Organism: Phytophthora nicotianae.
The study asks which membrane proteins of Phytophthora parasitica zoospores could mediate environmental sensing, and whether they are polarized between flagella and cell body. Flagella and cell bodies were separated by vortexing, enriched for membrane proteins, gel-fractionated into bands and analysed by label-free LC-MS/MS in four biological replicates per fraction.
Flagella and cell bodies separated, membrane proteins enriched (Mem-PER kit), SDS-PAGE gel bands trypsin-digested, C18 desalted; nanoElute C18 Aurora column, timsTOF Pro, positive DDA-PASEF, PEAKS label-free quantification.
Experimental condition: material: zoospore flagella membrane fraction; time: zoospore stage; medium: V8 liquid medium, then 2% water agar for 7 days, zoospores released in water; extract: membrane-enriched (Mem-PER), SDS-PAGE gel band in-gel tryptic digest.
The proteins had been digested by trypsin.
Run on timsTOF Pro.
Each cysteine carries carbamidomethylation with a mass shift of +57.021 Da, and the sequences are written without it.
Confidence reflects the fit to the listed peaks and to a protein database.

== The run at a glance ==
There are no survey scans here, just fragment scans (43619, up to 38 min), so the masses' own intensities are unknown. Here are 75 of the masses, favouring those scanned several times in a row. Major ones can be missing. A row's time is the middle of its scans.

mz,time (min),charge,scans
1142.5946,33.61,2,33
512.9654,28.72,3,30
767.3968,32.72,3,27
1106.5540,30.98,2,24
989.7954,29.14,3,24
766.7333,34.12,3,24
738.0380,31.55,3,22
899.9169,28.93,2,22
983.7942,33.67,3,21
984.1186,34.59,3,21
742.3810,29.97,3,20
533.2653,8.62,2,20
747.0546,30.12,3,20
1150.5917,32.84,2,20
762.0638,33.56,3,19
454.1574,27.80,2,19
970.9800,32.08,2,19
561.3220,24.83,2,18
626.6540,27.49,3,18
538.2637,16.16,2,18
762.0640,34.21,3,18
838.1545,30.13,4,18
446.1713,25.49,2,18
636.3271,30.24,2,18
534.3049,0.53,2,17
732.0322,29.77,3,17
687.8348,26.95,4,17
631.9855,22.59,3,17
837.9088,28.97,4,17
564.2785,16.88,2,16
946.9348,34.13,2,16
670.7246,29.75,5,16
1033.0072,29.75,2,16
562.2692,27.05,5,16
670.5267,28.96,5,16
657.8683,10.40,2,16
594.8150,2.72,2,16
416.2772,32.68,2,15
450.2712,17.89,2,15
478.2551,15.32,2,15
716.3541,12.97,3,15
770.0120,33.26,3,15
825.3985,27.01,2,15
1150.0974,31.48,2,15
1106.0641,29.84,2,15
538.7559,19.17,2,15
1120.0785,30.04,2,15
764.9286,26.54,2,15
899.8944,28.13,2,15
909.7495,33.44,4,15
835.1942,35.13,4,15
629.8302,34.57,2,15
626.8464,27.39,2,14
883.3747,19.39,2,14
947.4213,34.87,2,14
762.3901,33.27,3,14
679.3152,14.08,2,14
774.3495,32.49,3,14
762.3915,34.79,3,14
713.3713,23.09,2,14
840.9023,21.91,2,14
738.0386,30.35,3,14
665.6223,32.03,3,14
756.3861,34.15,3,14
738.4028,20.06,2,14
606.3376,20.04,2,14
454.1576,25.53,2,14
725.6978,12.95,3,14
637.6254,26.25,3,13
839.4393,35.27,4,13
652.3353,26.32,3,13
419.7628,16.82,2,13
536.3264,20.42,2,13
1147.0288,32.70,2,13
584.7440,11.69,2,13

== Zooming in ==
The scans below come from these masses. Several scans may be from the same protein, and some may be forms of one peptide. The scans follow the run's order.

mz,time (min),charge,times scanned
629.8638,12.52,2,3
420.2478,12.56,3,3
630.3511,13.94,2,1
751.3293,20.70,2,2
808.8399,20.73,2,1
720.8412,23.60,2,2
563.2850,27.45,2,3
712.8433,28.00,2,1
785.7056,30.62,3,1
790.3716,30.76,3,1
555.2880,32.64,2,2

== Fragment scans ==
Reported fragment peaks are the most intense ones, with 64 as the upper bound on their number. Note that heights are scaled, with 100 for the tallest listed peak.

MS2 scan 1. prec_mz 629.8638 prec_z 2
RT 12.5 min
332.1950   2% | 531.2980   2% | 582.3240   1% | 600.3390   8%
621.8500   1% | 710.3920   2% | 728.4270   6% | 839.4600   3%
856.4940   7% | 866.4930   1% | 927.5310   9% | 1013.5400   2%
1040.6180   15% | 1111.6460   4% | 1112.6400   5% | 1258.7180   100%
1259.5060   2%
Fragment ions:
- y5, 600.3390
- y6, 728.4270
- y7, 856.4940
- y8, 927.5310
- y9, 1040.6180
- y10, 1111.6460
- b3, 332.1950
- b5, 531.2980
- b9, 1013.5400
- y5-H2O, 582.3240
- y7-NH3, 839.4600
- p, 1258.7180
Peptide call: FALAQKPEQVK
Match probability: 0.99
Source protein: Proactivator polypeptide (AM587_10016984, A0A0W8C800)

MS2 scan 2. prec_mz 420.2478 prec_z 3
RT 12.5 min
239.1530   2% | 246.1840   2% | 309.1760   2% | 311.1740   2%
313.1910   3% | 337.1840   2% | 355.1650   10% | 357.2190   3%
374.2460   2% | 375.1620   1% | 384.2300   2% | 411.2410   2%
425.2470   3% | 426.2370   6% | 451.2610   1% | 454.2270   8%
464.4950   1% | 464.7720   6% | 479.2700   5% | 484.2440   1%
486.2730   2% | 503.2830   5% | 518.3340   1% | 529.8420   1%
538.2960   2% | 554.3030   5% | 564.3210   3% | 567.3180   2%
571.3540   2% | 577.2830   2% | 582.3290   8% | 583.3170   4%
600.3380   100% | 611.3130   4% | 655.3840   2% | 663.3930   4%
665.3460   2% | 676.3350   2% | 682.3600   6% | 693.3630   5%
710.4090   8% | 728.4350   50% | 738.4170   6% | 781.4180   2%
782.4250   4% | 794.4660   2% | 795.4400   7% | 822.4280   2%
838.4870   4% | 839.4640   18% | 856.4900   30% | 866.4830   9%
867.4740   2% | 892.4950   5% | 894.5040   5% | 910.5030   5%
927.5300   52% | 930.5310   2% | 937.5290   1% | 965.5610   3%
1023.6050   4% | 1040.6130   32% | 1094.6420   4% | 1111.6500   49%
The same neutral mass as scan 1, in a different charge state and at about the same time. The peaks in common include scan 1's y5, y6, y7, y8, y9 and y10.
Fragment ions:
- y2, 246.1840
- y3, 374.2460
- y4, 503.2830
- y5, 600.3380
- y6, 728.4350
- y7, 856.4900
- y8, 927.5300
- y9, 1040.6130
- y10, 1111.6500
- y3-NH3, 357.2190
- y5-H2O, 582.3290
- y5-NH3, 583.3170
- y7-H2O, 838.4870
- y7-NH3, 839.4640
- y8-NH3, 910.5030
- b8-H2O, 867.4740
- int. LAQ, 313.1910
- int. PEQ, 355.1650
Peptide call: FALAQKPEQVK
Match probability: 0.99
Source protein: Proactivator polypeptide (AM587_10016984, A0A0W8C800)

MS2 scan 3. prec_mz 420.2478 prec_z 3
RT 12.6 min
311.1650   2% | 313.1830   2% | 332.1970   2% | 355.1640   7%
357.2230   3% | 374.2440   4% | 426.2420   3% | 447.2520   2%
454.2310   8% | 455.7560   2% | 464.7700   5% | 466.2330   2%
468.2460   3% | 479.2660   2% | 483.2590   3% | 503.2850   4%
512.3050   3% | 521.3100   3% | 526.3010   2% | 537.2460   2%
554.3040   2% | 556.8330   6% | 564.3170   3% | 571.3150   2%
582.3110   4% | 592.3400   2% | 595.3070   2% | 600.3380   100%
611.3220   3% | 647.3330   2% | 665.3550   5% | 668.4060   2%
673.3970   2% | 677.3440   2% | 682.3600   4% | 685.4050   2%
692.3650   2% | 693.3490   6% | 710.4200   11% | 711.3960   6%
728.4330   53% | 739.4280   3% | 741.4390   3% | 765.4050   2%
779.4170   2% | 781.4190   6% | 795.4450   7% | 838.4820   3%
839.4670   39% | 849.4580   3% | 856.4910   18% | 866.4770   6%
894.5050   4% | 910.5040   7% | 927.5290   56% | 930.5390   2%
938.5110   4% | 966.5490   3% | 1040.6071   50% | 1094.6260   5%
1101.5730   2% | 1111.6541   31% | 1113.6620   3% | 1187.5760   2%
Same precursor as scan 2 and at about the same time. The peaks in common include that scan's y3, y4, y5, y6, y7, y8, y9 and y10.
Fragment ions:
- y3, 374.2440
- y4, 503.2850
- y5, 600.3380
- y6, 728.4330
- y7, 856.4910
- y8, 927.5290
- y9, 1040.6071
- y10, 1111.6541
- b3, 332.1970
- y6-H2O, 710.4200
- y7-H2O, 838.4820
- y7-NH3, 839.4670
- y8-NH3, 910.5040
- y8-NH3^2+, 455.7560
- y10-NH3, 1094.6260
- int. PEQ, 355.1640
- int. PEQV, 454.2310
- int. QKPE, 483.2590
Peptide call: FALAQKPEQVK
Match probability: 0.99
Source protein: Proactivator polypeptide (AM587_10016984, A0A0W8C800)

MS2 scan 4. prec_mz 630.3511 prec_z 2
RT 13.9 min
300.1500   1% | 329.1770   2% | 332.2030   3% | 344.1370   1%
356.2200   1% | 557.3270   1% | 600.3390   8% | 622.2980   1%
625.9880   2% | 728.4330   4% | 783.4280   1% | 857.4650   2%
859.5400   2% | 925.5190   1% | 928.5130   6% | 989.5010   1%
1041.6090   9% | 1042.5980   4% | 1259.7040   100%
Compared with scan 2, this peptide measures about 0.97 Da heavier. Recurring here: scan 2's y5 and y6. Shifted by that mass: that scan's y7 to 857.4650, y8 to 928.5130.
Fragment ions:
- y5, 600.3390
- y6, 728.4330
- y7, 857.4650
- y8, 928.5130
- y9, 1041.6090
- b3, 332.2030
- p, 1259.7040
Peptide call: FALAQ(deam)KPEQVK
Match probability: 0.99
Source protein: Proactivator polypeptide (AM587_10016984, A0A0W8C800)

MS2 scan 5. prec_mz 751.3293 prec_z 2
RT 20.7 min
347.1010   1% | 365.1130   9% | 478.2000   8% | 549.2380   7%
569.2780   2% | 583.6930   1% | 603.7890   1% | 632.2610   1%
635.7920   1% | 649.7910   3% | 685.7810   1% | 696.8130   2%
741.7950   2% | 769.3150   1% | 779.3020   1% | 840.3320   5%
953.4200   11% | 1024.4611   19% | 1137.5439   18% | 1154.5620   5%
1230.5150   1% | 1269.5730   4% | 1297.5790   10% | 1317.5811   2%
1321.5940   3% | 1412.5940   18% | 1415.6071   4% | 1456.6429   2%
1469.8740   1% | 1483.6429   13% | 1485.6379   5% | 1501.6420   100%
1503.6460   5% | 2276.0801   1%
Fragment ions:
- y3, 365.1130
- y4, 478.2000
- y5, 549.2380
- y11, 1230.5150
- y12, 1317.5811
- b8, 840.3320
- b9, 953.4200
- b10, 1024.4611
- b11, 1137.5439
- b11^2+, 569.2780
- b12, 1297.5790
- b13, 1412.5940
- y3-H2O, 347.1010
- a12, 1269.5730
- p, 1501.6420
Peptide call: SPSEACHALALCDA
Match probability: 0.99
Source protein: Proactivator polypeptide (AM587_10016984, A0A0W8C800)

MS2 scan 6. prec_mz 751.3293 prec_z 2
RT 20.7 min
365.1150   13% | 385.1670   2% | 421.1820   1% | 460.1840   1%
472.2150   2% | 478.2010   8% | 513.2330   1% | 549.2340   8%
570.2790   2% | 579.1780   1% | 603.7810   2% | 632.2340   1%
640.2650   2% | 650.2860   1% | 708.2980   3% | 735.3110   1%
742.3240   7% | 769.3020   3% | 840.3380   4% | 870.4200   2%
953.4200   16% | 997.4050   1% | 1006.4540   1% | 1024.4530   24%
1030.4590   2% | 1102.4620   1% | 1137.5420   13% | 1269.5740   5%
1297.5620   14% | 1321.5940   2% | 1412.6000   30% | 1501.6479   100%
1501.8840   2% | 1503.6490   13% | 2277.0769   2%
Same precursor as scan 5 and at about the same time. The peaks in common include scan 5's b9, b10, b11, b12, b13, y3, y4 and y5.
Fragment ions:
- y3, 365.1150
- y4, 478.2010
- y5, 549.2340
- y8, 870.4200
- y9, 1030.4590
- b5, 472.2150
- b6, 632.2340
- b7, 769.3020
- b8, 840.3380
- b9, 953.4200
- b10, 1024.4530
- b11, 1137.5420
- b12, 1297.5620
- b13, 1412.6000
- y4-H2O, 460.1840
- y12-H2O^2+, 650.2860
- b10-H2O, 1006.4540
- a12, 1269.5740
- p-H2O^2+, 742.3240
- p, 1501.6479
Peptide call: SPSEACHALALCDA
Match probability: 0.99
Source protein: Proactivator polypeptide (AM587_10016984, A0A0W8C800)

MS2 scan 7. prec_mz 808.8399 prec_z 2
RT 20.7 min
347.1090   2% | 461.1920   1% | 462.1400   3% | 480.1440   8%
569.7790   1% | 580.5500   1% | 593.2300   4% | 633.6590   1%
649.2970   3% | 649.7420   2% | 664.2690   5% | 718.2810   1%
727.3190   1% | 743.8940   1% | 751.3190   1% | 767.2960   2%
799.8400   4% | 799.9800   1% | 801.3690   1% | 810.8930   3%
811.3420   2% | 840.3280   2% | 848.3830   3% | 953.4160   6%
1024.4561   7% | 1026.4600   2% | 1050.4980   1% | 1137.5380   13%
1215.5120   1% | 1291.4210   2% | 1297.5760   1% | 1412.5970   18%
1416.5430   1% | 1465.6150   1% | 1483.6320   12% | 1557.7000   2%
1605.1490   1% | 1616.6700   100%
Compared with scan 5, this peptide measures about 115.02 Da heavier. The peaks in common include scan 5's b8, b9, b10, b11, b12 and b13. Shifted by that mass: that scan's y3 to 480.1440 (y4 here), y4 to 593.2300 (y5 here), y5 to 664.2690 (y6 here).
Fragment ions:
- y4, 480.1440
- y5, 593.2300
- y6, 664.2690
- y8, 848.3830
- b8, 840.3280
- b9, 953.4160
- b10, 1024.4561
- b11, 1137.5380
- b12, 1297.5760
- b12^2+, 649.2970
- b13, 1412.5970
- b14, 1483.6320
- b14-H2O, 1465.6150
- p-H2O^2+, 799.8400
- p, 1616.6700
Peptide call: SPSEACHALALCDAD
Match probability: 0.99
Source protein: Proactivator polypeptide (AM587_10016984, A0A0W8C800)

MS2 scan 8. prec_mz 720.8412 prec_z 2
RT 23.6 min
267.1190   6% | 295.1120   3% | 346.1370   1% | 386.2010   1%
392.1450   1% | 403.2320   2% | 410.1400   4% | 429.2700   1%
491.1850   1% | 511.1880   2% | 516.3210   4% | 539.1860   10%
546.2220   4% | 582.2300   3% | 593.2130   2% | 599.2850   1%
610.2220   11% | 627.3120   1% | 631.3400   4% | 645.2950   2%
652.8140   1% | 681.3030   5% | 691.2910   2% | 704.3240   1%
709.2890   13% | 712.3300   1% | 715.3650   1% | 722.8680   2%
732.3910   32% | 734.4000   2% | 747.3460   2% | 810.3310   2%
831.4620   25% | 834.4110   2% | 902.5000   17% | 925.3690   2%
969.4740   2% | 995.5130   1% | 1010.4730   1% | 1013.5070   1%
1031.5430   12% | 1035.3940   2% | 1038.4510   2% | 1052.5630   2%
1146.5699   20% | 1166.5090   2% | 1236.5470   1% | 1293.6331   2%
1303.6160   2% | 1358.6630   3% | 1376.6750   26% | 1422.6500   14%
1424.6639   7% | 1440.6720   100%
Fragment ions:
- y4, 403.2320
- y5, 516.3210
- y6, 631.3400
- y7, 732.3910
- y8, 831.4620
- y9, 902.5000
- y10, 1031.5430
- y11, 1146.5699
- y12, 1293.6331
- b2, 295.1120
- b3, 410.1400
- b4, 539.1860
- b5, 610.2220
- b6, 709.2890
- b7, 810.3310
- b8, 925.3690
- b9, 1038.4510
- b10, 1166.5090
- y4-NH3, 386.2010
- y7-NH3, 715.3650
- b5-CH4SO, 546.2220
- b6-CH4SO, 645.2950
- a2, 267.1190
- a4, 511.1880
- a5, 582.2300
- p-NH3^2+, 712.3300
- p, 1440.6720
- int. FDE, 392.1450
Peptide call: M(ox)FDEAVTDLQAGK
Match probability: 0.99
Source protein: Proactivator polypeptide (AM587_10016984, A0A0W8C800)

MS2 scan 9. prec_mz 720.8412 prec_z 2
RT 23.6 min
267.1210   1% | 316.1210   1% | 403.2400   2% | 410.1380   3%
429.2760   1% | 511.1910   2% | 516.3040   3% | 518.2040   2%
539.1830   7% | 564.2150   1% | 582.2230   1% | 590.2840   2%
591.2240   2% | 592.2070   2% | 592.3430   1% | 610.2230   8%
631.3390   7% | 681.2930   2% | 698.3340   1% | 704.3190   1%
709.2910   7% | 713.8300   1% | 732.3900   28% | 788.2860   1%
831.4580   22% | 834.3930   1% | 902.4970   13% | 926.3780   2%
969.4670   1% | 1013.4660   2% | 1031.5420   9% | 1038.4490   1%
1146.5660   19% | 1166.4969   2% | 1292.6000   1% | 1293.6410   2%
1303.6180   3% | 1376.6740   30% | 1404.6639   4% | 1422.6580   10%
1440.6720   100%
Same precursor as scan 8 and at about the same time. Shared peaks include that scan's b10, y6, y7, y8, y9, y10, y11 and y12.
Fragment ions:
- y6, 631.3390
- y7, 732.3900
- y8, 831.4580
- y9, 902.4970
- y10, 1031.5420
- y11, 1146.5660
- y12, 1293.6410
- b3, 410.1380
- b4, 539.1830
- b5, 610.2230
- b6, 709.2910
- b9, 1038.4490
- b10, 1166.4969
- b5-H2O, 592.2070
- a2, 267.1210
- a4, 511.1910
- a5, 582.2230
- a6, 681.2930
- p, 1440.6720
Peptide call: M(ox)FDEAVTDLQAGK
Match probability: 0.99
Source protein: Proactivator polypeptide (AM587_10016984, A0A0W8C800)

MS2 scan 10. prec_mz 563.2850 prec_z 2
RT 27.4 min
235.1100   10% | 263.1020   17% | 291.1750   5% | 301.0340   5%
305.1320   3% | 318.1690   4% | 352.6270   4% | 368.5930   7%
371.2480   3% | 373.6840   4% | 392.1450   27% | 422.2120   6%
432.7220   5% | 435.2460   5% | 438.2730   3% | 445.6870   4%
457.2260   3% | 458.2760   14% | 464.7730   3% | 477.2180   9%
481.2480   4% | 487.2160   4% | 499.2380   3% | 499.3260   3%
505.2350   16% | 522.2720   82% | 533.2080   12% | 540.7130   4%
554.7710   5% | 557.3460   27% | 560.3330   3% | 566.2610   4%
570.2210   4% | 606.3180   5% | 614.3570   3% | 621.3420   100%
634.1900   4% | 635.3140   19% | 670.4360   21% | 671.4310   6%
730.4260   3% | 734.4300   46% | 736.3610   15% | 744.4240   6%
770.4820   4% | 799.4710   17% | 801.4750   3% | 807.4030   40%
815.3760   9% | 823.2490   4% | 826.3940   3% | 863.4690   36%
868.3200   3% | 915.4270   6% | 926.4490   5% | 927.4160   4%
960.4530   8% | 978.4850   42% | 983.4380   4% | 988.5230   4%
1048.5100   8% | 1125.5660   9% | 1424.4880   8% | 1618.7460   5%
Fragment ions:
- y3, 435.2460
- y4, 522.2720
- y5, 621.3420
- y6, 734.4300
- y7, 863.4690
- y8, 978.4850
- b2, 263.1020
- b3, 392.1450
- b4, 505.2350
- y2-NH3, 305.1320
- y4-CH4SO, 458.2760
- y5-CH4SO, 557.3460
- y7-CH4SO, 799.4710
- b4-H2O, 487.2160
- a2, 235.1100
- p-NH3^2+, 554.7710
- p, 1125.5660
Peptide call: FDELVSLM(ox)R
Match probability: 0.99
Source protein: Proactivator polypeptide (AM587_10016984, A0A0W8C800)

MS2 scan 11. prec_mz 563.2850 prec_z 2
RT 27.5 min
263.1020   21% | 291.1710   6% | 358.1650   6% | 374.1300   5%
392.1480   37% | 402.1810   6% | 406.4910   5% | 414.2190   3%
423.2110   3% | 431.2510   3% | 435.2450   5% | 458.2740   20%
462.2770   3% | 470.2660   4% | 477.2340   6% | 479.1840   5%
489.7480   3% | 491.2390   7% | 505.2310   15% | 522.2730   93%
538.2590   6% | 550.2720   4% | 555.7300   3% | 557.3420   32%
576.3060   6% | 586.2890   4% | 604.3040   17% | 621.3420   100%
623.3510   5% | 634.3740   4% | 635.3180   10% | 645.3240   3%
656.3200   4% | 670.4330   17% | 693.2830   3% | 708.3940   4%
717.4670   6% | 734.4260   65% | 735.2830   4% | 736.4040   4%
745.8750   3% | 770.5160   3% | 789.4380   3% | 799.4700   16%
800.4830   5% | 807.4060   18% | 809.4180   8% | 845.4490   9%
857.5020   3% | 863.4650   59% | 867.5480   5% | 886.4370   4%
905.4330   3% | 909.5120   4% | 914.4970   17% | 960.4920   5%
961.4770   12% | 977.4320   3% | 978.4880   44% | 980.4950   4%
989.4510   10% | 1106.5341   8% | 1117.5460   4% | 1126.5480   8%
Same precursor as scan 10 and at about the same time. The peaks in common include that scan's b3, b4, y3, y4, y5, y6, y7 and y8.
Fragment ions:
- y3, 435.2450
- y4, 522.2730
- y5, 621.3420
- y6, 734.4260
- y7, 863.4650
- y8, 978.4880
- y8^2+, 489.7480
- b2, 263.1020
- b3, 392.1480
- b4, 505.2310
- b5, 604.3040
- y4-CH4SO, 458.2740
- y5-CH4SO, 557.3420
- y7-CH4SO, 799.4700
- y7-H2O, 845.4490
- y8-CH4SO, 914.4970
- y8-H2O, 960.4920
- y8-NH3, 961.4770
- b3-H2O, 374.1300
- b5-H2O, 586.2890
- a4, 477.2340
- a5, 576.3060
- int. DEL, 358.1650
Peptide call: FDELVSLM(ox)R
Match probability: 0.99
Source protein: Proactivator polypeptide (AM587_10016984, A0A0W8C800)

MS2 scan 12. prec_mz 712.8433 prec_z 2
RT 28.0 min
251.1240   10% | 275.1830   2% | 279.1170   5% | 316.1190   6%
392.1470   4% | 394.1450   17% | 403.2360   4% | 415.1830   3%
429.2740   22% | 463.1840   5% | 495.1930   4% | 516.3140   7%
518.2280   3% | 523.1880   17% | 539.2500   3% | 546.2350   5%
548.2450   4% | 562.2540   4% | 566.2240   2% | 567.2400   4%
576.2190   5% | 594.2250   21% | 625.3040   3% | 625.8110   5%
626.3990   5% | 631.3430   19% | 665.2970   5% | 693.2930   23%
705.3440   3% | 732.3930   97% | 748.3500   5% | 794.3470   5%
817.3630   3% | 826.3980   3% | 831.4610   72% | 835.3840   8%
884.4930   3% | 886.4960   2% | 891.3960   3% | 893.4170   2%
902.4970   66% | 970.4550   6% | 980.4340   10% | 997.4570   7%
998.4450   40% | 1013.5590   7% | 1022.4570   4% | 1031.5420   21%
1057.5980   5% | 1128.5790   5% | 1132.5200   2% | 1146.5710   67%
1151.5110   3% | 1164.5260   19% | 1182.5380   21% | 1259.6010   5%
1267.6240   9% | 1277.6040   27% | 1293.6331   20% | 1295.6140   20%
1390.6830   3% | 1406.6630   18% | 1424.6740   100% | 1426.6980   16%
Against scan 8, this peptide measures about 16.00 Da lighter. Recurring here: scan 8's y5, y6, y7, y8, y9, y10, y11 and y12. Shifted by that mass: scan 8's b2 to 279.1170, b3 to 394.1450, b4 to 523.1880, b5 to 594.2250, b6 to 693.2930.
Fragment ions:
- y4, 403.2360
- y5, 516.3140
- y6, 631.3430
- y7, 732.3930
- y8, 831.4610
- y9, 902.4970
- y10, 1031.5420
- y11, 1146.5710
- y12, 1293.6331
- b2, 279.1170
- b3, 394.1450
- b4, 523.1880
- b5, 594.2250
- b6, 693.2930
- b7, 794.3470
- b9, 1022.4570
- y9-H2O, 884.4930
- b5-H2O, 576.2190
- a2, 251.1240
- a4, 495.1930
- a6, 665.2970
- p, 1424.6740
- int. FDE, 392.1470
- int. DEAV, 415.1830
- int. FDEA, 463.1840
Peptide call: MFDEAVTDLQAGK
Match probability: 0.99
Source protein: Proactivator polypeptide (AM587_10016984, A0A0W8C800)

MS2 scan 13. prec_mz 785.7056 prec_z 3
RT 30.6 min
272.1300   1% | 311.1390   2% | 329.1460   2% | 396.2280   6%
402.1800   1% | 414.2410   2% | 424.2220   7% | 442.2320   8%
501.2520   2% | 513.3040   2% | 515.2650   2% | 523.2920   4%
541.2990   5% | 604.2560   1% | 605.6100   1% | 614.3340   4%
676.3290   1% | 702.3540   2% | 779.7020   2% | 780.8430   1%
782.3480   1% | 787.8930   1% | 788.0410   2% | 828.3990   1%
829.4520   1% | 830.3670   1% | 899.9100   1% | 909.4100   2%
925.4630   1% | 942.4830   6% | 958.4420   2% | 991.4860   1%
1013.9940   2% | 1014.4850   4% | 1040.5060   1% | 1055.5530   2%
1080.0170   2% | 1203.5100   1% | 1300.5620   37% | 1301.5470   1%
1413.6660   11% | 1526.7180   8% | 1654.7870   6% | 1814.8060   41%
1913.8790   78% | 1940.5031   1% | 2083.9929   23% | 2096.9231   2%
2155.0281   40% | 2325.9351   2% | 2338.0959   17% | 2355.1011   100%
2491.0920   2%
Fragment ions:
- y10, 1203.5100
- y11, 1300.5620
- y12, 1413.6660
- y13, 1526.7180
- y14, 1654.7870
- y15, 1814.8060
- y16, 1913.8790
- y17^2+, 1013.9940
- y18, 2083.9929
- y19, 2155.0281
- b3, 272.1300
- b4, 329.1460
- b5, 442.2320
- b6, 541.2990
- b9, 942.4830
- b10, 1055.5530
- b4-H2O, 311.1390
- b5-H2O, 424.2220
- b6-H2O, 523.2920
- b9-NH3, 925.4630
- a6, 513.3040
- p-H2O^3+, 779.7020
- p, 2355.1011
- int. CQL, 402.1800
- int. IVCQ, 501.2520
- int. CQLL, 515.2650
Peptide call: EAAGIVCQLLPADDTCHEDLK
Match probability: 0.99
Source protein: Proactivator polypeptide (AM587_10016984, A0A0W8C800)

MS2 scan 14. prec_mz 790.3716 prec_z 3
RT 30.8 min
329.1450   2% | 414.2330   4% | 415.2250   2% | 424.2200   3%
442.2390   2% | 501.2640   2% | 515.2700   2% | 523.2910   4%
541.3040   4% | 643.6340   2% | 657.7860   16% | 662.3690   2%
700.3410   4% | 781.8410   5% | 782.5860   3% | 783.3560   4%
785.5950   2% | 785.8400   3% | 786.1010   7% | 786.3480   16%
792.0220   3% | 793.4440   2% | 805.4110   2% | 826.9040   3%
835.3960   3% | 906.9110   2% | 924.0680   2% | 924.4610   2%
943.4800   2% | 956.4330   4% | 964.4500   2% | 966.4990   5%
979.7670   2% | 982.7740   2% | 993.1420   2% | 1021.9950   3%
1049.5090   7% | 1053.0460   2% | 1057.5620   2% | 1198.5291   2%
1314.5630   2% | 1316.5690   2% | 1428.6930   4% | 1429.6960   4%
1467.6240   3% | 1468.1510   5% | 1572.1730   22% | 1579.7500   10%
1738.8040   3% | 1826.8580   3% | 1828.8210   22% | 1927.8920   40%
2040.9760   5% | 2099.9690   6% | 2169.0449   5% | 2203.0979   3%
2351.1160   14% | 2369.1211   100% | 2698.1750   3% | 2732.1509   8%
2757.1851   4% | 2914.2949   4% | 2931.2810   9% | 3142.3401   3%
Fragment ions: -
Peptide call: unidentified

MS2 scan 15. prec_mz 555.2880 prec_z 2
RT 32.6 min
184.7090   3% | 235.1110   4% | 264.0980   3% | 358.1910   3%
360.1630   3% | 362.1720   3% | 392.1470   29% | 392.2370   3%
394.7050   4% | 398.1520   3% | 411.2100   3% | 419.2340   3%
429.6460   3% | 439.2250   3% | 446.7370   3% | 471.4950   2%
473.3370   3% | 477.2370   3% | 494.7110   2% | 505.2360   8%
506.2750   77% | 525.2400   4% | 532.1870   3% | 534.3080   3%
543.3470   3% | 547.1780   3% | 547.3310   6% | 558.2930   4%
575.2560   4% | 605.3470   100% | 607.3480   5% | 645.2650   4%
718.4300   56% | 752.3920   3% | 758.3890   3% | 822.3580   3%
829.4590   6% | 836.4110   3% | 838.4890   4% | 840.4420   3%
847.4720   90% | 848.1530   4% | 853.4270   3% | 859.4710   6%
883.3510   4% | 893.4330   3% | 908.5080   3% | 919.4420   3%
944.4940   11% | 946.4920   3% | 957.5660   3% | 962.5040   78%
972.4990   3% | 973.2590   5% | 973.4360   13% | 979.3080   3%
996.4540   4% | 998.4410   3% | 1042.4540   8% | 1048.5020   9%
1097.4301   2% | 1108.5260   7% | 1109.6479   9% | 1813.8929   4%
Relative to scan 10, this peptide measures about 15.99 Da lighter. Shared peaks include scan 10's b3 and b4. Shifted by that mass: scan 10's y4 to 506.2750, y5 to 605.3470, y6 to 718.4300, y7 to 847.4720, y8 to 962.5040.
Fragment ions:
- y4, 506.2750
- y5, 605.3470
- y6, 718.4300
- y7, 847.4720
- y8, 962.5040
- b3, 392.1470
- b4, 505.2360
- y7-H2O, 829.4590
- y8-H2O, 944.4940
- a2, 235.1110
- a4, 477.2370
Peptide call: FDELVSLMR
Match probability: 0.99
Source protein: Proactivator polypeptide (AM587_10016984, A0A0W8C800)

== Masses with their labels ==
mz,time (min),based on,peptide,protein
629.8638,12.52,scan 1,FALAQKPEQVK,Proactivator polypeptide (A0A0W8C800)
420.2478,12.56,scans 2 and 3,FALAQKPEQVK,Proactivator polypeptide (A0A0W8C800)
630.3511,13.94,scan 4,FALAQ(deam)KPEQVK,Proactivator polypeptide (A0A0W8C800)
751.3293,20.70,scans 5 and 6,SPSEACHALALCDA,Proactivator polypeptide (A0A0W8C800)
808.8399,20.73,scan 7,SPSEACHALALCDAD,Proactivator polypeptide (A0A0W8C800)
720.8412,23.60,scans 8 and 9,M(ox)FDEAVTDLQAGK,Proactivator polypeptide (A0A0W8C800)
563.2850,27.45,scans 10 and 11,FDELVSLM(ox)R,Proactivator polypeptide (A0A0W8C800)
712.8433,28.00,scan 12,MFDEAVTDLQAGK,Proactivator polypeptide (A0A0W8C800)
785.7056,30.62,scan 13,EAAGIVCQLLPADDTCHEDLK,Proactivator polypeptide (A0A0W8C800)
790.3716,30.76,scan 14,no label,-
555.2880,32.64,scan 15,FDELVSLMR,Proactivator polypeptide (A0A0W8C800)

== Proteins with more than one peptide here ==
- Scans 1, 2, 3, 4, 5, 6, 7, 8, 9, 10, 11, 12, 13 and 15: 6 peptides of Proactivator polypeptide (AM587_10016984, A0A0W8C800). These scans cover residues 858-868, 872-905, 1078-1086 and 1090-1104 of its 1134 residues.